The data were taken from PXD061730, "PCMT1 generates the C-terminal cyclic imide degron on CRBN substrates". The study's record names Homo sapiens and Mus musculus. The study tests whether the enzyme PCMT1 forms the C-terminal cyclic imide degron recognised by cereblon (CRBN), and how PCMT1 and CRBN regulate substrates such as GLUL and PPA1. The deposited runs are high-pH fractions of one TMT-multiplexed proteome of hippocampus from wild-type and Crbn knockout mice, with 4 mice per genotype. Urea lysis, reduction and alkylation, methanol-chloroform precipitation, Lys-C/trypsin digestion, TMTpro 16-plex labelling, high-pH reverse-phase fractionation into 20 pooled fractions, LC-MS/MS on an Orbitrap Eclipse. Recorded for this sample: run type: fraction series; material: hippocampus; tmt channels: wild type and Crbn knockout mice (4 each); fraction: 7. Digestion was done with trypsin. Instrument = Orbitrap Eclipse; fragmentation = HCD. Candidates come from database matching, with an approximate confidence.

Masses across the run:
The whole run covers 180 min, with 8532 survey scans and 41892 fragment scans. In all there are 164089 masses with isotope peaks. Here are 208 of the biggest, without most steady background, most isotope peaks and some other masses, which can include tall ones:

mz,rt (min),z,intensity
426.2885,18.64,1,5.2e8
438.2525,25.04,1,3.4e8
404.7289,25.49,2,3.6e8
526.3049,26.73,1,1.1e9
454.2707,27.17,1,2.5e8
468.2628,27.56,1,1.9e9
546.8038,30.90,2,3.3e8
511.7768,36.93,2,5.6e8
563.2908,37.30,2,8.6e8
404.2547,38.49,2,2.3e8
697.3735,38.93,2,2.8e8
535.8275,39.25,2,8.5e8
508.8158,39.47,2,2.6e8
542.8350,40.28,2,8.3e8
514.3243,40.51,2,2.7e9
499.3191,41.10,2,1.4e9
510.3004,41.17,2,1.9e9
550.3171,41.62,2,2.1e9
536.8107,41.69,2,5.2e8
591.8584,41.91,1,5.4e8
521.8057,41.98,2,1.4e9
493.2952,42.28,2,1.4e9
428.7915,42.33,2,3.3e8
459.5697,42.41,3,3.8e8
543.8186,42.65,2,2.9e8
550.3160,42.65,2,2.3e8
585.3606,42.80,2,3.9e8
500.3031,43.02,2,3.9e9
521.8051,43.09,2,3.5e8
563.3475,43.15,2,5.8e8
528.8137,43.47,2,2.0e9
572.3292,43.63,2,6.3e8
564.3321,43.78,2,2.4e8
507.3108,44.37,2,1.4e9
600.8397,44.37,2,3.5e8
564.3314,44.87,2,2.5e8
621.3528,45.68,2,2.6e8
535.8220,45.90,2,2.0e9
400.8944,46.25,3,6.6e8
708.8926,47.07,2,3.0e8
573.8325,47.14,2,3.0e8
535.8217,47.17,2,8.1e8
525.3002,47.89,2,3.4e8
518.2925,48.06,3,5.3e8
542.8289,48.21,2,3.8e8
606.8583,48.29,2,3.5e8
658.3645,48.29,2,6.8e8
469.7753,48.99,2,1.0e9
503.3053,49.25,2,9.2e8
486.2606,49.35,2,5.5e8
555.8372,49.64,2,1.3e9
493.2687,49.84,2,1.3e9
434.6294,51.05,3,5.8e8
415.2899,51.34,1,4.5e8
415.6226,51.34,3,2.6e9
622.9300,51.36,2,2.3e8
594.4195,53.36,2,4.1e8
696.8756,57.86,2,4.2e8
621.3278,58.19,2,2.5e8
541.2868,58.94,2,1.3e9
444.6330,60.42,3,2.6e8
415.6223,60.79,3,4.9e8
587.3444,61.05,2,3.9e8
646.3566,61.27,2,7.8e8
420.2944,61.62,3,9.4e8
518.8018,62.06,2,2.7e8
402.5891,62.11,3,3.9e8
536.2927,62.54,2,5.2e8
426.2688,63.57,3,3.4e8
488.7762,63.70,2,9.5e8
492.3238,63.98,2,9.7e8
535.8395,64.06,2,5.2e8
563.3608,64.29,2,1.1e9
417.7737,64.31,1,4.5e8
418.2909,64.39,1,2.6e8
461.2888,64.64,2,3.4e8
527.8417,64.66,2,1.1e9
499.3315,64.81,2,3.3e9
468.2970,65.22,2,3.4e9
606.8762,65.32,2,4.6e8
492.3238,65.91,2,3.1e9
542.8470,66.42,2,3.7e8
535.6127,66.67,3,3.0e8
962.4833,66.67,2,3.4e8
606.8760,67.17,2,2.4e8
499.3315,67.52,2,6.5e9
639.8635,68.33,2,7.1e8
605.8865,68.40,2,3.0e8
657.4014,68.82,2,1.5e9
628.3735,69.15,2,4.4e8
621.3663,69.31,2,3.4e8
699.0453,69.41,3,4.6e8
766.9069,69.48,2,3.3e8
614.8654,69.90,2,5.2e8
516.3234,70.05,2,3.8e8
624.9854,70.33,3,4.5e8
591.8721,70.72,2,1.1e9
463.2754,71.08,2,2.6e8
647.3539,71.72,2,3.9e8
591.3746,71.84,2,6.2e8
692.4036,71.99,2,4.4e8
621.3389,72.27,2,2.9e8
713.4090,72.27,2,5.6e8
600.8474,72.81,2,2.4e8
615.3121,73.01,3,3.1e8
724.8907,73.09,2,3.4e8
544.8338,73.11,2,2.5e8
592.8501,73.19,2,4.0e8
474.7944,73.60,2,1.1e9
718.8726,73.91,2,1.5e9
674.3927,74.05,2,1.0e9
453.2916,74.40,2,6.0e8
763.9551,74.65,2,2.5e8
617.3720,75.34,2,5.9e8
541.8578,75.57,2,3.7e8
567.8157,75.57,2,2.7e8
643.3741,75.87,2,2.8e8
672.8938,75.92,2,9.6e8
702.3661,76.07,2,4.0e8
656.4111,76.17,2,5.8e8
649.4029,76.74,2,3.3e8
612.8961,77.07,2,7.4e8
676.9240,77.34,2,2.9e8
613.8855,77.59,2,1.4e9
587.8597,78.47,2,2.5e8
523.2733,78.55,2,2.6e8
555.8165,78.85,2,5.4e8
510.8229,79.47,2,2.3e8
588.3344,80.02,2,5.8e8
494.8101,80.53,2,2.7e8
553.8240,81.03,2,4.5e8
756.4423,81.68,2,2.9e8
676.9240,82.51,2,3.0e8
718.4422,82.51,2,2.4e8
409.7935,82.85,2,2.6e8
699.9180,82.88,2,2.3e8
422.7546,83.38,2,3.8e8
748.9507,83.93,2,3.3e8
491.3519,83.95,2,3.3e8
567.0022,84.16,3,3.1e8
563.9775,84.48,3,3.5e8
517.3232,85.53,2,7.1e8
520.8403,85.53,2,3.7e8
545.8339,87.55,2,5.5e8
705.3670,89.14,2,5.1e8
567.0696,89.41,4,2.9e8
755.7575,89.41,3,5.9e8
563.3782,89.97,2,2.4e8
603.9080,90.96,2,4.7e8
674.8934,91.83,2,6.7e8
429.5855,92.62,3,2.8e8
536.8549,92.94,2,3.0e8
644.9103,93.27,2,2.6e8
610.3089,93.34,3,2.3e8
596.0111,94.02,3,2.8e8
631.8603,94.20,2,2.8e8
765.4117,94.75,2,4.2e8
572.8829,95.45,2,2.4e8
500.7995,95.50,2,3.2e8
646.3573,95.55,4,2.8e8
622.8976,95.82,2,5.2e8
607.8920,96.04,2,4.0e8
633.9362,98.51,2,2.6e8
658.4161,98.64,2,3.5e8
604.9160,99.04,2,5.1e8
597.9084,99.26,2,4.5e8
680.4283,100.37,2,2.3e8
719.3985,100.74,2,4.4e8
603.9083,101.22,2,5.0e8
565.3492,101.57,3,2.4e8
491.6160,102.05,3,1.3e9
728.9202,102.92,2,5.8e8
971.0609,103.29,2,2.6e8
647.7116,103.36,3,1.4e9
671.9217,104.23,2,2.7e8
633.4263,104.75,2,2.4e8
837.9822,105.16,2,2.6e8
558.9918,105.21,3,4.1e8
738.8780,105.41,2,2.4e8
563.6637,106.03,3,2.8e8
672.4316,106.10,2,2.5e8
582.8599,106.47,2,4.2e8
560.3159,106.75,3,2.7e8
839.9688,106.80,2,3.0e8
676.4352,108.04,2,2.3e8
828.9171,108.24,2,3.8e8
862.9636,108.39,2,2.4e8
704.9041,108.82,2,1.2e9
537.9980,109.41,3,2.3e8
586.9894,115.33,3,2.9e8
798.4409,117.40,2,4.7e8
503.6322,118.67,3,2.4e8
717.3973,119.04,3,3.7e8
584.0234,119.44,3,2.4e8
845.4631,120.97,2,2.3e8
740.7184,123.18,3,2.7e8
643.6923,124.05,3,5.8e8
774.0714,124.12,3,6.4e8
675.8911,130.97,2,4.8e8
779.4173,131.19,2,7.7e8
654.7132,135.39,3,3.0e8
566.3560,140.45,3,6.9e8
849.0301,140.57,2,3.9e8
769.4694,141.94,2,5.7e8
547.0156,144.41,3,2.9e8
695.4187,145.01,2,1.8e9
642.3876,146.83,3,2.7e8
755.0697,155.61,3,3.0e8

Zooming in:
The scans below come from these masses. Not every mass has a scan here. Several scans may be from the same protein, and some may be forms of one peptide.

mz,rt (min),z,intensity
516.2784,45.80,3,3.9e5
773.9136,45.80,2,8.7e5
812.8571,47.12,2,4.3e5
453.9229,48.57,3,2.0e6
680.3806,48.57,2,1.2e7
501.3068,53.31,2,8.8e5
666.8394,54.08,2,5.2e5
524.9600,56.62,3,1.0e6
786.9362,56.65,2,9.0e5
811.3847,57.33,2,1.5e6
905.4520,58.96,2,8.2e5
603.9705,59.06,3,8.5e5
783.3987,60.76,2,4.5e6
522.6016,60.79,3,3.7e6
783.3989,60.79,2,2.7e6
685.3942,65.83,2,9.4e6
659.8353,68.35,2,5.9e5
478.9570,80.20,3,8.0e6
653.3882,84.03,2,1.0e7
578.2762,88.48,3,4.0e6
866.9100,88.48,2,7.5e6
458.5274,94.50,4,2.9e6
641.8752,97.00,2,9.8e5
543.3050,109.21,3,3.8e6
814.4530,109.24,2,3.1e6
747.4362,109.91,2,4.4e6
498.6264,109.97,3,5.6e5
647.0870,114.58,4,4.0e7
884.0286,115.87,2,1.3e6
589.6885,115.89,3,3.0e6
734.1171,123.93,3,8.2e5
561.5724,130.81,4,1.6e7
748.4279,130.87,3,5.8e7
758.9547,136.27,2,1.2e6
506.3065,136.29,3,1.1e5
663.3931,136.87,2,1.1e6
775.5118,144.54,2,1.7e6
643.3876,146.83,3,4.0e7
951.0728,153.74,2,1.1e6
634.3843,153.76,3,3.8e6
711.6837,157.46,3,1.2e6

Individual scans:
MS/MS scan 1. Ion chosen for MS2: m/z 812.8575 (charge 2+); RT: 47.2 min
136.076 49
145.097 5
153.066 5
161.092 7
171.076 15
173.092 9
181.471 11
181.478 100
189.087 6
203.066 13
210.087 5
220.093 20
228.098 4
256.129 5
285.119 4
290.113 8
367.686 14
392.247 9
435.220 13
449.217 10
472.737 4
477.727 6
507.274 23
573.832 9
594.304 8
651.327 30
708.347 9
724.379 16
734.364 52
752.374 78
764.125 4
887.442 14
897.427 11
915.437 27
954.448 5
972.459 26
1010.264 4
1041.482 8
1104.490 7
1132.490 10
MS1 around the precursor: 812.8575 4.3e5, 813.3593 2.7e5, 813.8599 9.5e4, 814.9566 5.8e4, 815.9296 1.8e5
Best candidate: (tmtpro)-SDSGTYGC(cam)TATSN [99%]
Source protein: Cell adhesion molecule 3 (Cadm3, Q99N28)
Identified fragments:
- 136.08: imm Y
- 145.10: internal-TA-28
- 161.09: internal-TS-28
- 171.08: internal-TS-18
- 173.09: internal-TA
- 189.09: internal-TS
- 203.07: y2-17
- 220.09: y2
- 392.25: b1
- 507.27: b2
- 594.30: b3
- 651.33: b4
- 724.38: a5
- 734.36: b5-18
- 752.37: b5
- 887.44: a6
- 897.43: b6-18
- 915.44: b6
- 954.45: b7-18
- 972.46: b7
- 1104.49: a8
- 1132.49: b8

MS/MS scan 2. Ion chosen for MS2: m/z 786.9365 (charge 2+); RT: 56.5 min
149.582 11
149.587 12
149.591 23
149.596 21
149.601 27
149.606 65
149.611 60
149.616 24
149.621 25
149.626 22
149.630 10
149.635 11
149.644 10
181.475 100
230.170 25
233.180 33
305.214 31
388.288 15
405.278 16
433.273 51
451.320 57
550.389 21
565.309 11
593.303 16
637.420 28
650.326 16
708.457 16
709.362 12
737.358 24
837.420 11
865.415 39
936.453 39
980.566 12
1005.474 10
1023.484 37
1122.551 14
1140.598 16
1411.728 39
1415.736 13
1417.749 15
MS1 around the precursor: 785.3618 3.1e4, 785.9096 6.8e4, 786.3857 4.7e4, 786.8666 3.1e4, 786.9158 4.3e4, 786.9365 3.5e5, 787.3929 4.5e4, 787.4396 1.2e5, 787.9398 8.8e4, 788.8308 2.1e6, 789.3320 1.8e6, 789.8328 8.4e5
Best candidate: (tmtpro)-QC(cam)GSQASVK(tmtpro) [99%]
Source protein: Conserved oligomeric Golgi complex subunit 2 (Cog2, Q921L5)
Identified fragments:
- 305.21: cleaved tag
- 405.28: a1
- 433.27: b1
- 451.32: y1
- 550.39: y2
- 565.31: a2
- 593.30: b2
- 637.42: y3
- 650.33: b3
- 708.46: y4
- 709.36: a4
- 737.36: b4
- 837.42: a5
- 865.42: b5
- 936.45: b6
- 980.57: y7
- 1005.47: b7-18
- 1023.48: b7
- 1122.55: b8
- 1140.60: y8

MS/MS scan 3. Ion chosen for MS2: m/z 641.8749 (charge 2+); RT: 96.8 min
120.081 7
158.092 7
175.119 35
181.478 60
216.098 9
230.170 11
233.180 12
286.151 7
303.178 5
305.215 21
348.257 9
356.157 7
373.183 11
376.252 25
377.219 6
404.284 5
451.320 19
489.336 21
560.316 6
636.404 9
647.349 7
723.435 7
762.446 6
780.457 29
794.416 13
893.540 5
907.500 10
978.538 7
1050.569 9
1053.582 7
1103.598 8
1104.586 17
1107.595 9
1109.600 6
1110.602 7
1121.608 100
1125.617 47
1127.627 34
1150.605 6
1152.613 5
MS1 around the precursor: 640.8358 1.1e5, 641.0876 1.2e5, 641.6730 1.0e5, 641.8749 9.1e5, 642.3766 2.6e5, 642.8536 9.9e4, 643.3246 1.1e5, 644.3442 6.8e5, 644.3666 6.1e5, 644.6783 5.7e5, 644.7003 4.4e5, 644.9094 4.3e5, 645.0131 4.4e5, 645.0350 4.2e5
Best candidate: (tmtpro)-AIFSGISQR [99%]
Source protein: Histone-lysine N-methyltransferase 2D (KMT2D, O14686, Homo sapiens)
Identified fragments:
- 120.08: imm F
- 158.09: y1-17
- 175.12: y1
- 286.15: y2-17
- 303.18: y2
- 305.22: cleaved tag
- 348.26: a1
- 373.18: y3-17
- 376.25: b1
- 489.34: b2
- 560.32: y5
- 636.40: b3
- 647.35: y6
- 723.44: b4
- 762.45: b5-18
- 780.46: b5
- 794.42: y7
- 893.54: b6
- 907.50: y8

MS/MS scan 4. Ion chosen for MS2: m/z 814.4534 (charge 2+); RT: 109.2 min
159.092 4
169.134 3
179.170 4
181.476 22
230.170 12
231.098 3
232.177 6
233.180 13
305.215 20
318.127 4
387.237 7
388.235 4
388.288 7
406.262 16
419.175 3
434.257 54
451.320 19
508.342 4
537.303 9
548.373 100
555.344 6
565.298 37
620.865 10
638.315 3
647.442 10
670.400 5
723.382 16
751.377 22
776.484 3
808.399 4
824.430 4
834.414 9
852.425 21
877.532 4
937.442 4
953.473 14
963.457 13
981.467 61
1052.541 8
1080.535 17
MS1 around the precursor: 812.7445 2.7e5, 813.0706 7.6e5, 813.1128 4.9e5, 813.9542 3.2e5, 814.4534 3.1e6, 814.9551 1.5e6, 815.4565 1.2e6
Best candidate: (tmtpro)-EMWTEVPK(tmtpro) [99%]
Source protein: Small nuclear ribonucleoprotein Sm D2 (Snrpd2, P62317)
Identified fragments:
- 159.09: imm W
- 231.10: internal-TE
- 305.22: cleaved tag
- 318.13: internal-MW
- 406.26: a1
- 419.18: internal-MWT
- 434.26: b1
- 451.32: y1
- 537.30: a2
- 548.37: y2
- 565.30: b2
- 647.44: y3
- 723.38: a3
- 751.38: b3
- 776.48: y4
- 824.43: a4
- 834.41: b4-18
- 852.43: b4
- 877.53: y5
- 953.47: a5
- 963.46: b5-18
- 981.47: b5
- 1052.54: a6
- 1080.54: b6

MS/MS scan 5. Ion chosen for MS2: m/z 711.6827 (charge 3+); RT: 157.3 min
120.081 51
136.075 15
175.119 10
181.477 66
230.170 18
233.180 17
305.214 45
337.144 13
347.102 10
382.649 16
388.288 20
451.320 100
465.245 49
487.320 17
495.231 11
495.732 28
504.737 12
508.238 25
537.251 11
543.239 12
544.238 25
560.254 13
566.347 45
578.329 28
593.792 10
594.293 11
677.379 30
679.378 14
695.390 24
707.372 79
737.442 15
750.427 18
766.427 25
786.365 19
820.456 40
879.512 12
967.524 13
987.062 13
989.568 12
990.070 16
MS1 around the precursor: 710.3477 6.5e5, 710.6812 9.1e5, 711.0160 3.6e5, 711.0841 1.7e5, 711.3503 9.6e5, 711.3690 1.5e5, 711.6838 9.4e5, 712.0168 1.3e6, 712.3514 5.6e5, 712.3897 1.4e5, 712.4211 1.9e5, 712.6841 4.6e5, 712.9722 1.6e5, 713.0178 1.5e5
Best candidate: none found

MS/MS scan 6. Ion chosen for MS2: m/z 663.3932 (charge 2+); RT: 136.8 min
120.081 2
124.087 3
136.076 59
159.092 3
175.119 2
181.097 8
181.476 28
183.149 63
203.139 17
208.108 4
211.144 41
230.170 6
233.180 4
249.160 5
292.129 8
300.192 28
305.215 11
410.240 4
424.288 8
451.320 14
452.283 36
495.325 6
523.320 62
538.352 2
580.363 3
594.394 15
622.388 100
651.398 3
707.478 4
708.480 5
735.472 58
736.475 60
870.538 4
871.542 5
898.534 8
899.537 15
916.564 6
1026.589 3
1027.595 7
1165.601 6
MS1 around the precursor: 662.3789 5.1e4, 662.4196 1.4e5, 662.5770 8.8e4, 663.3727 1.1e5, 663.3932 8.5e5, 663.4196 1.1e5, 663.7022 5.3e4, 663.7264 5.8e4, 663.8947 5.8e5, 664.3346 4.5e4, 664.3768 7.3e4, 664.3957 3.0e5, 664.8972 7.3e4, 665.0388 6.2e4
Best candidate: (tmtpro)-FAVLYQPLA [99%]
Source protein: Receptor-type tyrosine-protein phosphatase zeta (Ptprz1, B9EKR1)
Identified fragments:
- 120.08: imm F
- 136.08: imm Y
- 183.15: internal-PL-28
- 203.14: y2
- 211.14: internal-PL
- 292.13: internal-YQ
- 300.19: y3
- 305.22: cleaved tag
- 410.24: y4-18
- 424.29: a1
- 452.28: b1
- 495.33: a2
- 523.32: b2
- 594.39: a3
- 622.39: b3
- 707.48: a4
- 735.47: b4
- 870.54: a5
- 898.53: b5
- 1026.59: b6

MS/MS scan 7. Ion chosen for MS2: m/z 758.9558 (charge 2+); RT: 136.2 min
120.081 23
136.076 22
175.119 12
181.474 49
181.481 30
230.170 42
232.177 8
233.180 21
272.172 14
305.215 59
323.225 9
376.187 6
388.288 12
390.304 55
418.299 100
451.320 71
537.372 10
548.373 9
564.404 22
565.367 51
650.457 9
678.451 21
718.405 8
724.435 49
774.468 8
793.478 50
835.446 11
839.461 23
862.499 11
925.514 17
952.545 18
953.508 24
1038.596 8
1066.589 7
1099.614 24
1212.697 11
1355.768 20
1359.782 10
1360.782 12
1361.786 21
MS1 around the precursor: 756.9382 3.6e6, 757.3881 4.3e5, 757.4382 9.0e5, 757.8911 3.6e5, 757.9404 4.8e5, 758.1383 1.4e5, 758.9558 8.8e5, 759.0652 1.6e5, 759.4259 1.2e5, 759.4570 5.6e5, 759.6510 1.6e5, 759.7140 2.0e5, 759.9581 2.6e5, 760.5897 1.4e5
Best candidate: (tmtpro)-LFLDC(cam)LK(tmtpro) [99%]
Source protein: Protein zer-1 homolog (Zer1, Q80ZJ6)
Identified fragments:
- 120.08: imm F
- 305.22: cleaved tag
- 376.19: internal-FLD
- 390.30: a1
- 418.30: b1
- 451.32: y1
- 537.37: a2
- 564.40: y2
- 565.37: b2
- 650.46: a3
- 678.45: b3
- 724.44: y3
- 793.48: b4
- 839.46: y4
- 925.51: a5
- 952.55: y5
- 953.51: b5
- 1038.60: a6
- 1066.59: b6
- 1099.61: y6

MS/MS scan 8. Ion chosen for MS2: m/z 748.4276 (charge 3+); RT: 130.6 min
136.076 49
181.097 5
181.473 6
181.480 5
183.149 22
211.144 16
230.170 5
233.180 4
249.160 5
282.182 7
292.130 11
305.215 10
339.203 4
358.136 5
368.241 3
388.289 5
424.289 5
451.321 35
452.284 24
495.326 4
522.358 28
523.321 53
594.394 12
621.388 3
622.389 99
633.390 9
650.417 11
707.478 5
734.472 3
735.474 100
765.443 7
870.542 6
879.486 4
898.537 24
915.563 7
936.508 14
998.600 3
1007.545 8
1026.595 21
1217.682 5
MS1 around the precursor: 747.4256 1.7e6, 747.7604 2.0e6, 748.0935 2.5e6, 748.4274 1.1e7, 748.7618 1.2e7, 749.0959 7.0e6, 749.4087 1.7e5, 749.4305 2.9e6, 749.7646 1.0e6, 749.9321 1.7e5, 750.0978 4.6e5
Compared with scan 6, this peptide measures about 917.49 Da heavier. The peaks in common include scan 6's b1, b2, b3, b4, b5 and b6. Moved by the same mass: that scan's y3 to 1217.68 (y9 here).
Best candidate: (tmtpro)-FAVLYQPLAGNDQAK(tmtpro) [99%]
Source protein: Receptor-type tyrosine-protein phosphatase zeta (Ptprz1, B9EKR1)
Identified fragments:
- 136.08: imm Y
- 183.15: internal-PL-28
- 211.14: internal-PL
- 282.18: internal-PLA
- 292.13: internal-YQ
- 305.22: cleaved tag
- 339.20: internal-QPL
- 358.14: internal-NDQ
- 424.29: a1
- 451.32: y1
- 452.28: b1
- 495.33: a2
- 522.36: y2
- 523.32: b2
- 594.39: a3
- 622.39: b3
- 633.39: y3-17
- 650.42: y3
- 707.48: a4
- 735.47: b4
- 765.44: y4
- 870.54: a5
- 879.49: y5
- 898.54: b5
- 936.51: y6
- 998.60: a6
- 1007.55: y7
- 1026.60: b6
- 1217.68: y9

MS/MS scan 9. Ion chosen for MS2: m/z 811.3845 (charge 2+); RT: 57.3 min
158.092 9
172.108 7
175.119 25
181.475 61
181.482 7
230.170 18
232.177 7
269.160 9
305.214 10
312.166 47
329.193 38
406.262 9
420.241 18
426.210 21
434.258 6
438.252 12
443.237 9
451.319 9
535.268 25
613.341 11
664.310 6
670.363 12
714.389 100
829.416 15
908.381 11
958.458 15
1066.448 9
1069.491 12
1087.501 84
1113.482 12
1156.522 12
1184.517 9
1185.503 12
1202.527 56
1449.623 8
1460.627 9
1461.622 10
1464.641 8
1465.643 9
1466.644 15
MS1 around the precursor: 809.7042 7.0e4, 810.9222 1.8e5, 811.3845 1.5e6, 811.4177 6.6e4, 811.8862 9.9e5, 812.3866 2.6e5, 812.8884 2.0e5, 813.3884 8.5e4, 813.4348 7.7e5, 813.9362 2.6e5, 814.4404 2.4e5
Best candidate: (tmtpro)-DN(deam)EEDTGLNPGR [99%]
Source protein: Receptor-type tyrosine-protein phosphatase zeta (Ptprz1, B9EKR1)
Identified fragments:
- 158.09: y1-17
- 175.12: y1
- 305.21: cleaved tag
- 312.17: y3-17
- 329.19: y3
- 420.24: b1
- 426.21: y4-17
- 443.24: y4
- 535.27: b2
- 613.34: y6
- 664.31: b3
- 714.39: y7
- 829.42: y8
- 908.38: b5
- 958.46: y9
- 1066.45: b7
- 1069.49: y10-18
- 1087.50: y10
- 1184.52: y11-18
- 1185.50: y11-17
- 1202.53: y11

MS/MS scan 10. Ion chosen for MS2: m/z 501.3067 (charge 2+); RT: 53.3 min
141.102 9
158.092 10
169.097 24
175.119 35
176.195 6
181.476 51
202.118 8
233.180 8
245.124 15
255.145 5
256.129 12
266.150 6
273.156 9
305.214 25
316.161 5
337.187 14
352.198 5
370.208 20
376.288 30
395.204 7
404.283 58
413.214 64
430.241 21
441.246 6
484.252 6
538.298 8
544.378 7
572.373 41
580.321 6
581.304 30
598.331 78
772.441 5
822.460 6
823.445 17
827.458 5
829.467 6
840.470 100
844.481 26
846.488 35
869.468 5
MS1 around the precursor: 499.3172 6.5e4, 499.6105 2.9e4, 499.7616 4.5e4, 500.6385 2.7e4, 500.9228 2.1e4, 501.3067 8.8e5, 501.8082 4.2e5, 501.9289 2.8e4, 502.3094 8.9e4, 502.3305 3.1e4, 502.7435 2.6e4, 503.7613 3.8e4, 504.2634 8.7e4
Best candidate: (tmtpro)-VPAPASR [70%]; other [30%]
Source protein: Rho guanine nucleotide exchange factor 1 (Arhgef1, Q61210), if the peptide is right
Identified fragments:
- 141.10: internal-PA-28
- 158.09: y1-17
- 169.10: internal-PA
- 175.12: y1
- 245.12: y2-17
- 256.13: internal-PAS
- 266.15: internal-PAP
- 305.21: cleaved tag
- 316.16: y3-17
- 337.19: internal-PAPA
- 376.29: a1
- 404.28: b1
- 413.21: y4-17
- 430.24: y4
- 484.25: y5-17
- 544.38: a3
- 572.37: b3
- 580.32: y6-18
- 581.30: y6-17
- 598.33: y6

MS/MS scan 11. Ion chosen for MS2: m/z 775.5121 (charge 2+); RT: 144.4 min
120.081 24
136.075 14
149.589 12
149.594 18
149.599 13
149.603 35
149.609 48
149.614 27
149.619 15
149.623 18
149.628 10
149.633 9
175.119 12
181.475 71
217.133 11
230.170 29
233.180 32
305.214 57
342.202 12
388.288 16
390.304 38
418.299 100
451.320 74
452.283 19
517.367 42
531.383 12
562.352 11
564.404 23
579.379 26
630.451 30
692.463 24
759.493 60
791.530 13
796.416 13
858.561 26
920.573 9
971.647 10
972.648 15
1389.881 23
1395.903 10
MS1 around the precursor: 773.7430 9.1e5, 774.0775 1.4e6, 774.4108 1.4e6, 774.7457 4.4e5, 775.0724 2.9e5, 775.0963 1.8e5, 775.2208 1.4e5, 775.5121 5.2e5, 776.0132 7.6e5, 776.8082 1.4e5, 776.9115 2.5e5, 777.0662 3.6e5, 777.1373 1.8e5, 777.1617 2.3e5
Best candidate: (tmtpro)-LVLEVLQK(tmtpro) [99%]
Source protein: Centromere/kinetochore protein zw10 homolog (Zw10, O54692)
Identified fragments:
- 305.21: cleaved tag
- 342.20: internal-VLE
- 390.30: a1
- 418.30: b1
- 451.32: y1
- 517.37: b2
- 562.35: y2-17
- 579.38: y2
- 630.45: b3
- 692.46: y3
- 759.49: b4
- 791.53: y4
- 858.56: b5
- 920.57: y5
- 971.65: b6

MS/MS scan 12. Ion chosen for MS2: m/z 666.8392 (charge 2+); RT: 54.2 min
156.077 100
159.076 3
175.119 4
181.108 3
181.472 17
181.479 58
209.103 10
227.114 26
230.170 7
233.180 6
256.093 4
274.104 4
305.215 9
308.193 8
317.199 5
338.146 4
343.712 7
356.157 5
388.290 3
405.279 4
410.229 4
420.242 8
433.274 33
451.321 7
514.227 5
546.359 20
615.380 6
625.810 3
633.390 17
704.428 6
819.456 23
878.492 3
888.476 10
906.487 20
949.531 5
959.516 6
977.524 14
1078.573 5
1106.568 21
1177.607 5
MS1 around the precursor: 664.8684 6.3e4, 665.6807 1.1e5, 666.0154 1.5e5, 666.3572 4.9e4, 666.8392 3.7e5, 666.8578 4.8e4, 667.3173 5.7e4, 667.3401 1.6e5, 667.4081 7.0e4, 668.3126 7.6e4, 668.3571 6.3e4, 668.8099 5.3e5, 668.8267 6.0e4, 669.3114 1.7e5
Best candidate: (tmtpro)-QLSADSAEAH [99%]
Source protein: Serine/threonine-protein kinase SIK3 (Sik3, Q6P4S6)
Identified fragments:
- 156.08: y1
- 159.08: internal-SA
- 209.10: y2-18
- 227.11: y2
- 256.09: internal-SAD-18
- 274.10: internal-SAD
- 305.22: cleaved tag
- 338.15: y3-18
- 356.16: y3
- 405.28: a1
- 433.27: b1
- 514.23: y5
- 546.36: b2
- 615.38: b3-18
- 633.39: b3
- 704.43: b4
- 819.46: b5
- 878.49: a6
- 888.48: b6-18
- 906.49: b6
- 949.53: a7
- 959.52: b7-18
- 977.52: b7
- 1078.57: a8
- 1106.57: b8
- 1177.61: b9

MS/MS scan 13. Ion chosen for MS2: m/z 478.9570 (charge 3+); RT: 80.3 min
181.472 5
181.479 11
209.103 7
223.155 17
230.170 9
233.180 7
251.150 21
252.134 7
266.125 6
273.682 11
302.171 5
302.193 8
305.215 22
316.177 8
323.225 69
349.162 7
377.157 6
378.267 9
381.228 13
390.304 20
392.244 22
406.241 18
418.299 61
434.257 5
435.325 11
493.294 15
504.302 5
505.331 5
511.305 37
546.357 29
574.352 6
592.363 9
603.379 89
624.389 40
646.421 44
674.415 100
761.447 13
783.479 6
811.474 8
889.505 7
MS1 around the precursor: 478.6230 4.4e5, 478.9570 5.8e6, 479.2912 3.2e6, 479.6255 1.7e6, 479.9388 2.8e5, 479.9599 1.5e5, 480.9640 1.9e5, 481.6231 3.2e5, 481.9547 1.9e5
Best candidate: (tmtpro)-LQGT(-h2o)PSNK(tmtpro) [45%]; (tmtpro)-LQGTPS(-h2o)NK(tmtpro) [40%]
Too few site-determining ions to place the modification firmly.
Source protein: Histone-lysine N-methyltransferase 2D (KMT2D, O14686, Homo sapiens)
Identified fragments for the first candidate:
- 305.22: cleaved tag
- 390.30: a1
- 418.30: b1
- 546.36: b2
- 603.38: b3
- 889.51: y6

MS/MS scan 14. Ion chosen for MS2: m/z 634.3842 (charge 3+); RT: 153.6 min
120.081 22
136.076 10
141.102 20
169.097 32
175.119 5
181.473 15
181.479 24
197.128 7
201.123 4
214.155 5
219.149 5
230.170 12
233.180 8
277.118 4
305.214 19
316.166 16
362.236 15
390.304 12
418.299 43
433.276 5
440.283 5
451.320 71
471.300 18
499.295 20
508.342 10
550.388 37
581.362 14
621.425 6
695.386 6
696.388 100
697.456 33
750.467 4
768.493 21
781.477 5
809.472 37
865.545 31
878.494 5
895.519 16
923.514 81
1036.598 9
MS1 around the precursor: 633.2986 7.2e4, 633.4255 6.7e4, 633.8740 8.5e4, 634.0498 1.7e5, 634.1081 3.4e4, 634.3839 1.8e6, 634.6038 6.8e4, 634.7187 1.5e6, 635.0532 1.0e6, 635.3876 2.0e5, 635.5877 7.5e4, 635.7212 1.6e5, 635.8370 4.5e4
Best candidate: (tmtpro)-IYDLNIPAFVK(tmtpro) [99%]
Source protein: Cytoplasmic protein NCK2 (Nck2, O55033)
Identified fragments:
- 120.08: imm F
- 136.08: imm Y
- 141.10: internal-PA-28
- 169.10: internal-PA
- 305.21: cleaved tag
- 316.17: internal-PAF
- 390.30: a1
- 418.30: b1
- 433.28: y5^2
- 451.32: y1
- 550.39: y2
- 581.36: b2
- 696.39: b3
- 697.46: y3
- 768.49: y4
- 781.48: a4
- 809.47: b4
- 865.55: y5
- 895.52: a5
- 923.51: b5
- 1036.60: b6

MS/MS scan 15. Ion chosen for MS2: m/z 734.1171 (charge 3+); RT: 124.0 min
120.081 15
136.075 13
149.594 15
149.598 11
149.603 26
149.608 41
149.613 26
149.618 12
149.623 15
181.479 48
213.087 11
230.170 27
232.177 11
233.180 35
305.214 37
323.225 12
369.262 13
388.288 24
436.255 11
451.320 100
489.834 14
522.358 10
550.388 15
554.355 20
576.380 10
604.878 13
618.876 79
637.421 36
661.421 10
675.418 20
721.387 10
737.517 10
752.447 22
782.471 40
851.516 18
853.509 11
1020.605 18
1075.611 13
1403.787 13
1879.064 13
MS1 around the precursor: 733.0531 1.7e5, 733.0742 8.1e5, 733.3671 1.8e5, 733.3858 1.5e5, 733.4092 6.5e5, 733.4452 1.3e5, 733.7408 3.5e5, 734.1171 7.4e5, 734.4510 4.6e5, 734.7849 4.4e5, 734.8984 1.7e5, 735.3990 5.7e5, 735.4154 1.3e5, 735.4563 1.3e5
Best candidate: (tmtpro)-K(tmtpro)LQEEIVN(deam)SVK(tmtpro) [99%]
Source protein: Iron-sulfur clusters transporter ABCB7, mitochondrial (Abcb7, Q61102)
Identified fragments:
- 305.21: cleaved tag
- 369.26: b1^2
- 451.32: y1
- 489.83: b3^2
- 550.39: y2
- 554.36: b4^2
- 618.88: b5^2
- 637.42: y3
- 675.42: b6^2
- 737.52: b1
- 752.45: y4
- 782.47: b8^2
- 851.52: y5

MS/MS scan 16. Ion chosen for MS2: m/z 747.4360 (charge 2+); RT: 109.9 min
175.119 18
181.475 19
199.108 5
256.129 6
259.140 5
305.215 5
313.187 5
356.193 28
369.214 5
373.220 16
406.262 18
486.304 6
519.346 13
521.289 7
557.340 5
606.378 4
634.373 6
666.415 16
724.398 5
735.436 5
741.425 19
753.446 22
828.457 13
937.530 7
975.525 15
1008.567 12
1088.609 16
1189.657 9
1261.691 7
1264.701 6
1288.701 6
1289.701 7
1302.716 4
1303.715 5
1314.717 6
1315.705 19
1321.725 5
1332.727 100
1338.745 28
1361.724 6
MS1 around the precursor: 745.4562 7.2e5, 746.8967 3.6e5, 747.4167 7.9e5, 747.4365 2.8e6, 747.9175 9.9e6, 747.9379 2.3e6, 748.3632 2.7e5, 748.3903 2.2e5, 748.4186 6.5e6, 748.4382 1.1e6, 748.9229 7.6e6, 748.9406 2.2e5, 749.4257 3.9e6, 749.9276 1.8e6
Best candidate: (tmtpro)-TLFSPSALPTR [99%]
Source protein: Cationic amino acid transporter 2 (Slc7a2, P18581)
Identified fragments:
- 175.12: y1
- 199.11: internal-PT
- 256.13: internal-PSA
- 259.14: y2-17
- 305.22: cleaved tag
- 356.19: y3-17
- 369.21: internal-PSAL
- 373.22: y3
- 406.26: b1
- 486.30: y4
- 519.35: b2
- 557.34: y5
- 666.42: b3
- 724.40: y7-17
- 735.44: b4-18
- 741.43: y7
- 753.45: b4
- 828.46: y8
- 937.53: b6
- 975.53: y9
- 1008.57: b7
- 1088.61: y10

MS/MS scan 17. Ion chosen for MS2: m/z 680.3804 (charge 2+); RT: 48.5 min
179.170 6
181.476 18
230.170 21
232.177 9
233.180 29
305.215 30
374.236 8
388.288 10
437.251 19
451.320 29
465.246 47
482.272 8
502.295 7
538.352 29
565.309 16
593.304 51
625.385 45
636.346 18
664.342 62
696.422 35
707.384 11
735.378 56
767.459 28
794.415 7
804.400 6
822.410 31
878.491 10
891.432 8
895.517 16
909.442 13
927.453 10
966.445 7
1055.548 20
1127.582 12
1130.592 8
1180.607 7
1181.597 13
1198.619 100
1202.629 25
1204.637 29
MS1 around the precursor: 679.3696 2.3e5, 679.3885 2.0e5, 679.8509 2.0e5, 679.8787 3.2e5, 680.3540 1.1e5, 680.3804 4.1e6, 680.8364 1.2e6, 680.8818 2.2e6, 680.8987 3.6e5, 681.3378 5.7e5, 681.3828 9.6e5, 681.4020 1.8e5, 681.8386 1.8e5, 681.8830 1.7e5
Best candidate: (tmtpro)-C(cam)QAASSK(tmtpro) [99%]
Source protein: Optic atrophy 3 protein homolog (Opa3, Q505D7)
Identified fragments:
- 305.22: cleaved tag
- 437.25: a1
- 451.32: y1
- 465.25: b1
- 538.35: y2
- 565.31: a2
- 593.30: b2
- 625.39: y3
- 636.35: a3
- 664.34: b3
- 696.42: y4
- 707.38: a4
- 735.38: b4
- 767.46: y5
- 794.42: a5
- 804.40: b5-18
- 822.41: b5
- 878.49: y6-17
- 891.43: b6-18
- 895.52: y6
- 909.44: b6

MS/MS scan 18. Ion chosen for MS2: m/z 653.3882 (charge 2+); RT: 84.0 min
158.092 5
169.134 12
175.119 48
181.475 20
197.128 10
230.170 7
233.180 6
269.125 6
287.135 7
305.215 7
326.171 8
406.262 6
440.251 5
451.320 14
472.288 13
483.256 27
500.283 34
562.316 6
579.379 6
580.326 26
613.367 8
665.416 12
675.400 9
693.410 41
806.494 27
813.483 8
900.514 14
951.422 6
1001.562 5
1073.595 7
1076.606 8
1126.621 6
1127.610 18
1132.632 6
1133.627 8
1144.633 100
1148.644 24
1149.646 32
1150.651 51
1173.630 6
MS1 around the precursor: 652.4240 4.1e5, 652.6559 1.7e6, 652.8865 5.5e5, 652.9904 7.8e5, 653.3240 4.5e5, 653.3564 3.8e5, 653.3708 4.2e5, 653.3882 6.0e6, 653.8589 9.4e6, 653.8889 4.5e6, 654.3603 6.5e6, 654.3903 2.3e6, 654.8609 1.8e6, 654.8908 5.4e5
Best candidate: (tmtpro)-TSSIIPVER [99%]
Source protein: Receptor-type tyrosine-protein phosphatase zeta (Ptprz1, B9EKR1)
Identified fragments:
- 158.09: y1-17
- 169.13: internal-PV-28
- 175.12: y1
- 197.13: internal-PV
- 287.14: y2-17
- 305.22: cleaved tag
- 326.17: internal-PVE
- 406.26: b1
- 483.26: y4-17
- 500.28: y4
- 562.32: b3-18
- 580.33: b3
- 613.37: y5
- 665.42: a4
- 675.40: b4-18
- 693.41: b4
- 806.49: b5
- 813.48: y7
- 900.51: y8

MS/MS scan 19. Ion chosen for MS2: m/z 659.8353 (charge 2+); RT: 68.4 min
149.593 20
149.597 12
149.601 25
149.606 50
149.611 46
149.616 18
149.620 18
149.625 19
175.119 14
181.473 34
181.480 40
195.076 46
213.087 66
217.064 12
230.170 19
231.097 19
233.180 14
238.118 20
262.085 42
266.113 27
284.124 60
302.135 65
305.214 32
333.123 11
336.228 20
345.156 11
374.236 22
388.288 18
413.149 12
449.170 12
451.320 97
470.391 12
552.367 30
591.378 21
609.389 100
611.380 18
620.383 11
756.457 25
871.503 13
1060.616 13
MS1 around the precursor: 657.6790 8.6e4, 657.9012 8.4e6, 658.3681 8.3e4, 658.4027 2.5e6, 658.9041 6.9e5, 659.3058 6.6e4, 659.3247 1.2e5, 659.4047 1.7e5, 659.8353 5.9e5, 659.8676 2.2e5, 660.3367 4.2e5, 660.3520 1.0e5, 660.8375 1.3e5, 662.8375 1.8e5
Best candidate: (ac)-STAM(ox)NFGTK(tmtpro) [99%]
Source protein: Cytochrome c oxidase assembly protein COX19 (Cox19, Q8K0C8)
Identified fragments:
- 213.09: b2-18
- 231.10: b2
- 262.09: internal-M(ox)N
- 284.12: b3-18
- 302.14: b3
- 305.21: cleaved tag
- 333.12: internal-AM(ox)N
- 449.17: b4
- 451.32: y1
- 552.37: y2
- 591.38: y3-18
- 609.39: y3
- 756.46: y4

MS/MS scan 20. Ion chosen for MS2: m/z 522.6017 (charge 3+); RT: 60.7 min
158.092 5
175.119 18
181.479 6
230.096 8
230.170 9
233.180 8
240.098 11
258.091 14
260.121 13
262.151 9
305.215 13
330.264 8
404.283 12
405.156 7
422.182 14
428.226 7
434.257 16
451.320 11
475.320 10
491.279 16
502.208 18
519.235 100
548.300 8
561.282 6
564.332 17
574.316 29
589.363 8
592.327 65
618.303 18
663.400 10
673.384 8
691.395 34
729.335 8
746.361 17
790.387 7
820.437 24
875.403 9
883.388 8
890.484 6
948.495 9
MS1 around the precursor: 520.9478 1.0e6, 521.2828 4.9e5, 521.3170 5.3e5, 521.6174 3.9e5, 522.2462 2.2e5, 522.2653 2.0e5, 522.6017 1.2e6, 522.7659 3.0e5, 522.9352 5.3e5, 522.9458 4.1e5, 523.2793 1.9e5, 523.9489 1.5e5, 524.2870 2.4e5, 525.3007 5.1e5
Best candidate: (tmtpro)-EGTVEQVPC(cam)SR [99%]
Source protein: Rab proteins geranylgeranyltransferase component A (Chm, A2AD03)
Identified fragments:
- 158.09: y1-17
- 175.12: y1
- 230.10: internal-PC(cam)-28
- 258.09: internal-PC(cam)
- 260.12: y4^2
- 262.15: y2
- 305.22: cleaved tag
- 405.16: y3-17
- 422.18: y3
- 434.26: b1
- 491.28: b2
- 502.21: y4-17
- 519.24: y4
- 564.33: a3
- 574.32: b3-18
- 592.33: b3
- 618.30: y5
- 663.40: a4
- 673.38: b4-18
- 691.40: b4
- 729.34: y6-17
- 746.36: y6
- 820.44: b5
- 875.40: y7
- 948.50: b6

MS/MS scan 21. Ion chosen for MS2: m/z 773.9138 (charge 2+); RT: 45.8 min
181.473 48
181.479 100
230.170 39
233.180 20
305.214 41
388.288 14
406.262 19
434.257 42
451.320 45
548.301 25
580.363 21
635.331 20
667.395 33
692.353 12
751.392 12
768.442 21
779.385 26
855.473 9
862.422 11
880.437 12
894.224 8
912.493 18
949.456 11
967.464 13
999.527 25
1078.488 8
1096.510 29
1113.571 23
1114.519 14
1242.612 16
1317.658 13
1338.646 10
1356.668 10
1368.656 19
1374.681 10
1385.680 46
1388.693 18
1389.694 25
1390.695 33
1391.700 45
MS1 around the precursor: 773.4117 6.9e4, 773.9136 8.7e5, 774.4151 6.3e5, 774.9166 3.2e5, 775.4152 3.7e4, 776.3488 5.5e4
Best candidate: (tmtpro)-ENSGSTSEK(tmtpro) [99%]
Source protein: Solute carrier organic anion transporter family member 1C1 (Slco1c1, Q9ERB5)
Identified fragments:
- 305.21: cleaved tag
- 406.26: a1
- 434.26: b1
- 451.32: y1
- 548.30: b2
- 580.36: y2
- 635.33: b3
- 667.40: y3
- 692.35: b4
- 751.39: a5
- 768.44: y4
- 779.39: b5
- 855.47: y5
- 862.42: b6-18
- 880.44: b6
- 912.49: y6
- 949.46: b7-18
- 967.46: b7
- 999.53: y7
- 1078.49: b8-18
- 1096.51: b8
- 1113.57: y8

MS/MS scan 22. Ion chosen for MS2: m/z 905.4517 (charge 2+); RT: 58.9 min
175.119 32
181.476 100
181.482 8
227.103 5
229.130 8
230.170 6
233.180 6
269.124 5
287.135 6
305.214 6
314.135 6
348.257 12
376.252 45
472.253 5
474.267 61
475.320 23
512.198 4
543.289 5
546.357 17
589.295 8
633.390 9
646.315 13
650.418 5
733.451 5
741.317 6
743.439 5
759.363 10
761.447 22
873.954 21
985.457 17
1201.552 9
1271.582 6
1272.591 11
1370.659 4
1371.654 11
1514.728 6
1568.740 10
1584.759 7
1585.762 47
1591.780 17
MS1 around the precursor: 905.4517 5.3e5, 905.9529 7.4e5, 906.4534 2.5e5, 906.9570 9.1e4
Best candidate: (tmtpro)-AVASQPESM(ox)DAVER [99%]
Source protein: 4'-phosphopantetheine phosphatase (Pank4, Q80YV4)
Identified fragments:
- 175.12: y1
- 287.14: y2-17
- 305.21: cleaved tag
- 314.14: internal-PES
- 348.26: a1
- 376.25: b1
- 474.27: y4
- 475.32: b2
- 546.36: b3
- 589.30: y5
- 633.39: b4
- 733.45: a5
- 743.44: b5-18
- 759.36: y7-64
- 761.45: b5
- 985.46: y9-64
- 1271.58: y12-64
- 1370.66: y13-64

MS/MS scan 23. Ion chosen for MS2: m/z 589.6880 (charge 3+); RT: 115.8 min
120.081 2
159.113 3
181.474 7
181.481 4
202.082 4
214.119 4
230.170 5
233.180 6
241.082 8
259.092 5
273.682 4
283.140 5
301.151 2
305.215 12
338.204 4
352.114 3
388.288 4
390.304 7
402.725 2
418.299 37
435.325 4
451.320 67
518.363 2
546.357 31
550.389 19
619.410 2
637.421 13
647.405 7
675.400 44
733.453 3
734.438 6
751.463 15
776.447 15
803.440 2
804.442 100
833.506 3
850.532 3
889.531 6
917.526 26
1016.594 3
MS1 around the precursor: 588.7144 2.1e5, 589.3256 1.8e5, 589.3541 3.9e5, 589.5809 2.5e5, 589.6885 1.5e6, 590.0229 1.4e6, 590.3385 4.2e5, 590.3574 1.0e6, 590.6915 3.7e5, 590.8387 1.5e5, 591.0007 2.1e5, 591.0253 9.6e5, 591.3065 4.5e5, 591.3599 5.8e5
Compared with scan 15, the neutral mass is about 433.29 Da lighter. Recurring here: that scan's y1, y2 and y3.
Best candidate: (tmtpro)-LQEEIVNSVK(tmtpro) [99%]
Source protein: Iron-sulfur clusters transporter ABCB7, mitochondrial (Abcb7, Q61102)
Identified fragments:
- 202.08: internal-NS
- 214.12: internal-VN
- 241.08: internal-EE-18
- 259.09: internal-EE
- 283.14: internal-VNS-18
- 301.15: internal-VNS
- 305.22: cleaved tag
- 390.30: a1
- 418.30: b1
- 451.32: y1
- 518.36: a2
- 546.36: b2
- 550.39: y2
- 619.41: y3-18
- 637.42: y3
- 647.41: a3
- 675.40: b3
- 733.45: y4-18
- 734.44: y4-17
- 751.46: y4
- 776.45: a4
- 804.44: b4
- 833.51: y5-17
- 850.53: y5
- 889.53: a5
- 917.53: b5
- 1016.59: b6

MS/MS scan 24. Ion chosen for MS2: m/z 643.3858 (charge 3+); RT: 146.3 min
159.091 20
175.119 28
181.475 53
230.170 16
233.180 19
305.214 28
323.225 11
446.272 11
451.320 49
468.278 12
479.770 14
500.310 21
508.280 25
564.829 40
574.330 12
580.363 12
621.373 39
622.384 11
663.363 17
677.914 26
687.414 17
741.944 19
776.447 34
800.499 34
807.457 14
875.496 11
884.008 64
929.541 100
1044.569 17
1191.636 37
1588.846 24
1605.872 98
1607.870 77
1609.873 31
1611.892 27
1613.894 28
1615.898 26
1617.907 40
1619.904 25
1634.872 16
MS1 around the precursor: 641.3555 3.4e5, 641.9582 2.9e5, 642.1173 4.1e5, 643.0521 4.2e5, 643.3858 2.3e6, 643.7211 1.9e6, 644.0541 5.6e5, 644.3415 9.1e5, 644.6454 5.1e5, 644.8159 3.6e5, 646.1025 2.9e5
Best candidate: (tmtpro)-K(tmtpro)FDELLQLASR [99%]
Source protein: 4'-phosphopantetheine phosphatase (Pank4, Q80YV4)
Identified fragments:
- 175.12: y1
- 305.21: cleaved tag
- 446.27: y4
- 500.31: b3^2
- 564.83: b4^2
- 574.33: y5
- 621.37: b5^2
- 677.91: b6^2
- 687.41: y6
- 741.94: b7^2
- 800.50: y7
- 929.54: y8
- 1044.57: y9
- 1191.64: y10

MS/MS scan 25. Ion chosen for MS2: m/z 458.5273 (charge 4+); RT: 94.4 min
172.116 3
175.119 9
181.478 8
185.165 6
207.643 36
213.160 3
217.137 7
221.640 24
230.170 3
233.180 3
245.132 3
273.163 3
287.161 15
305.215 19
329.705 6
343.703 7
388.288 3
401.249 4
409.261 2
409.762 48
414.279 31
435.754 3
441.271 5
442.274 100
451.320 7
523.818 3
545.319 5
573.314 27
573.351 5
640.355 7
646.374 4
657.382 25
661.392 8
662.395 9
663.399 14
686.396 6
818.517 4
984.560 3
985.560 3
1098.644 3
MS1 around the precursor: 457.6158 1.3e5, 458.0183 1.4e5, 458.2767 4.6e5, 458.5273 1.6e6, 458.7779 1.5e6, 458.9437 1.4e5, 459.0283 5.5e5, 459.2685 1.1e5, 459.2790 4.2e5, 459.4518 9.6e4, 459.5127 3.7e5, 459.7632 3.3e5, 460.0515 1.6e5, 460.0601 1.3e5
Best candidate: (tmtpro)-HMLVLDPNK(tmtpro)R [99%]
Source protein: Serine/threonine-protein kinase SIK3 (Sik3, Q6P4S6)
Identified fragments:
- 175.12: y1
- 185.17: internal-LV-28
- 213.16: internal-LV
- 217.14: internal-ML-28
- 221.64: b1^2
- 245.13: internal-ML
- 287.16: b2^2
- 305.22: cleaved tag
- 343.70: b3^2
- 401.25: y4-17^2
- 409.76: y4^2
- 414.28: a1
- 441.27: internal-LVLD
- 442.27: b1
- 523.82: y6^2
- 545.32: a2
- 573.31: b2
- 573.35: y7^2
- 686.40: b3
- 818.52: y4

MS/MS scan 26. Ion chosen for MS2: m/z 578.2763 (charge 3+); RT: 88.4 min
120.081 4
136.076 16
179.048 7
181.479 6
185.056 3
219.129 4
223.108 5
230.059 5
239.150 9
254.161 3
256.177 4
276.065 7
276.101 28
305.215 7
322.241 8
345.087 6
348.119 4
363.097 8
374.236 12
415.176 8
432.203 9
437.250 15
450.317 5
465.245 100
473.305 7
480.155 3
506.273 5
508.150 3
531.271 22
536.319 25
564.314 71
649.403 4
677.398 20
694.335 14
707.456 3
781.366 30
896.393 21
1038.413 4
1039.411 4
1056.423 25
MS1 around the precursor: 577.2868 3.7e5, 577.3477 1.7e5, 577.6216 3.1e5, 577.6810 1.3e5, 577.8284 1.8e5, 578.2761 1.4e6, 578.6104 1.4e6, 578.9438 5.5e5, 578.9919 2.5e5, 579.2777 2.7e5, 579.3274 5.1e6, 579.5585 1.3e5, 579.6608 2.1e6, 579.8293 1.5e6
Best candidate: (tmtpro)-C(cam)VIC(cam)DSYVRPC(cam) [99%]
Source protein: PHD finger-like domain-containing protein 5A (Phf5a, P83870)
Identified fragments:
- 136.08: imm Y
- 179.05: y1
- 254.16: internal-RP
- 256.18: internal-VR
- 276.07: internal-C(cam)D
- 276.10: y2
- 305.22: cleaved tag
- 345.09: internal-C(cam)DS-18
- 363.10: internal-C(cam)DS
- 415.18: y3-17
- 432.20: y3
- 437.25: a1
- 465.25: b1
- 506.27: internal-SYVR
- 531.27: y4
- 536.32: a2
- 564.31: b2
- 649.40: a3
- 677.40: b3
- 694.34: y5
- 781.37: y6
- 896.39: y7
- 1038.41: y8-18
- 1039.41: y8-18 isotope
- 1056.42: y8

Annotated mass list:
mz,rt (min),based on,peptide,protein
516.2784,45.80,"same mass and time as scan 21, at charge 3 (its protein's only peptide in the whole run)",(tmtpro)-ENSGSTSEK(tmtpro),Slco1c1 (rests on one peptide)
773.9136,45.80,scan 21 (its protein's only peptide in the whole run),(tmtpro)-ENSGSTSEK(tmtpro),Slco1c1 (rests on one peptide)
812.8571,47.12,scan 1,(tmtpro)-SDSGTYGC(cam)TATSN,Cadm3
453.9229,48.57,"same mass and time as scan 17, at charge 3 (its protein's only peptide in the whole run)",(tmtpro)-C(cam)QAASSK(tmtpro),Opa3 (rests on one peptide)
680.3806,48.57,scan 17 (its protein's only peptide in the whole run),(tmtpro)-C(cam)QAASSK(tmtpro),Opa3 (rests on one peptide)
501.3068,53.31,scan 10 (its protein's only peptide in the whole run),(tmtpro)-VPAPASR (uncertain),"Arhgef1, if the peptide is right (rests on one peptide)"
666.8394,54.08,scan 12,(tmtpro)-QLSADSAEAH,Sik3
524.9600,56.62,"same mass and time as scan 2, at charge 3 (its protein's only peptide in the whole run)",(tmtpro)-QC(cam)GSQASVK(tmtpro),Cog2 (rests on one peptide)
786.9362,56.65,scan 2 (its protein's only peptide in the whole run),(tmtpro)-QC(cam)GSQASVK(tmtpro),Cog2 (rests on one peptide)
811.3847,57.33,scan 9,(tmtpro)-DN(deam)EEDTGLNPGR,Ptprz1
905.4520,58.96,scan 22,(tmtpro)-AVASQPESM(ox)DAVER,Pank4
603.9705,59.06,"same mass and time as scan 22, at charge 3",(tmtpro)-AVASQPESM(ox)DAVER,Pank4
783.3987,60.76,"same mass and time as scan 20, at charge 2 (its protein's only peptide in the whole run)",(tmtpro)-EGTVEQVPC(cam)SR,Chm (rests on one peptide)
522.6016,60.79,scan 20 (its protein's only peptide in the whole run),(tmtpro)-EGTVEQVPC(cam)SR,Chm (rests on one peptide)
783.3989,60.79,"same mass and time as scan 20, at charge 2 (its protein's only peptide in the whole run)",(tmtpro)-EGTVEQVPC(cam)SR,Chm (rests on one peptide)
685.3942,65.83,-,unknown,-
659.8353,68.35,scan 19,(ac)-STAM(ox)NFGTK(tmtpro),Cox19
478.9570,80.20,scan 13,(tmtpro)-LQGT(-h2o)PSNK(tmtpro) (site uncertain),KMT2D
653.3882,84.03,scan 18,(tmtpro)-TSSIIPVER,Ptprz1
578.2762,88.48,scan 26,(tmtpro)-C(cam)VIC(cam)DSYVRPC(cam),Phf5a
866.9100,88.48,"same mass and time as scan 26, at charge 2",(tmtpro)-C(cam)VIC(cam)DSYVRPC(cam),Phf5a
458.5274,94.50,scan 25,(tmtpro)-HMLVLDPNK(tmtpro)R,Sik3
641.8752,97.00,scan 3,(tmtpro)-AIFSGISQR,KMT2D
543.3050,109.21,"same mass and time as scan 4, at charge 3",(tmtpro)-EMWTEVPK(tmtpro),Snrpd2
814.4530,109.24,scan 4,(tmtpro)-EMWTEVPK(tmtpro),Snrpd2
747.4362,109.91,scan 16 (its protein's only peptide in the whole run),(tmtpro)-TLFSPSALPTR,Slc7a2 (rests on one peptide)
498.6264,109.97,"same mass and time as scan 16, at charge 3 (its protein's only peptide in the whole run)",(tmtpro)-TLFSPSALPTR,Slc7a2 (rests on one peptide)
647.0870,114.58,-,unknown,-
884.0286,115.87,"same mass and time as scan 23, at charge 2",(tmtpro)-LQEEIVNSVK(tmtpro),Abcb7
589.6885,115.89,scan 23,(tmtpro)-LQEEIVNSVK(tmtpro),Abcb7
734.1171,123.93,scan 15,(tmtpro)-K(tmtpro)LQEEIVN(deam)SVK(tmtpro),Abcb7
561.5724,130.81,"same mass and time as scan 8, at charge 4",(tmtpro)-FAVLYQPLAGNDQAK(tmtpro),Ptprz1
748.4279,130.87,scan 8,(tmtpro)-FAVLYQPLAGNDQAK(tmtpro),Ptprz1
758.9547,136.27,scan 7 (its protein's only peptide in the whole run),(tmtpro)-LFLDC(cam)LK(tmtpro),Zer1 (rests on one peptide)
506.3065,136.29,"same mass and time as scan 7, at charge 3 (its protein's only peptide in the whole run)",(tmtpro)-LFLDC(cam)LK(tmtpro),Zer1 (rests on one peptide)
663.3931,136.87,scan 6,(tmtpro)-FAVLYQPLA,Ptprz1
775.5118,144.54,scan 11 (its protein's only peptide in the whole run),(tmtpro)-LVLEVLQK(tmtpro),Zw10 (rests on one peptide)
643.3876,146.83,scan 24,(tmtpro)-K(tmtpro)FDELLQLASR,Pank4
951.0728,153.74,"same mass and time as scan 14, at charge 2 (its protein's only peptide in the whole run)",(tmtpro)-IYDLNIPAFVK(tmtpro),Nck2 (rests on one peptide)
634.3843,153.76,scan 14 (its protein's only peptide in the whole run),(tmtpro)-IYDLNIPAFVK(tmtpro),Nck2 (rests on one peptide)
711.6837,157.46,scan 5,unknown,-

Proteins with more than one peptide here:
- Scans 3 and 13: 2 peptides of Histone-lysine N-methyltransferase 2D (KMT2D, O14686, Homo sapiens). These scans cover residues 163-171 and 4502-4509 of its 5537 residues.
- Scans 6, 8, 9 and 18: 4 peptides of Receptor-type tyrosine-protein phosphatase zeta (Ptprz1, B9EKR1). These scans cover residues 346-360, 436-447 and 2051-2059 of its 2312 residues.
- Scans 12 and 25: 2 peptides of Serine/threonine-protein kinase SIK3 (Sik3, Q6P4S6). These scans cover residues 296-305 and 912-921 of its 1369 residues.
- Scans 15 and 23: 2 peptides of Iron-sulfur clusters transporter ABCB7, mitochondrial (Abcb7, Q61102). These scans cover residues 735-745 of its 752 residues.
- Scans 22 and 24: 2 peptides of 4'-phosphopantetheine phosphatase (Pank4, Q80YV4). These scans cover residues 234-244 and 463-476 of its 820 residues.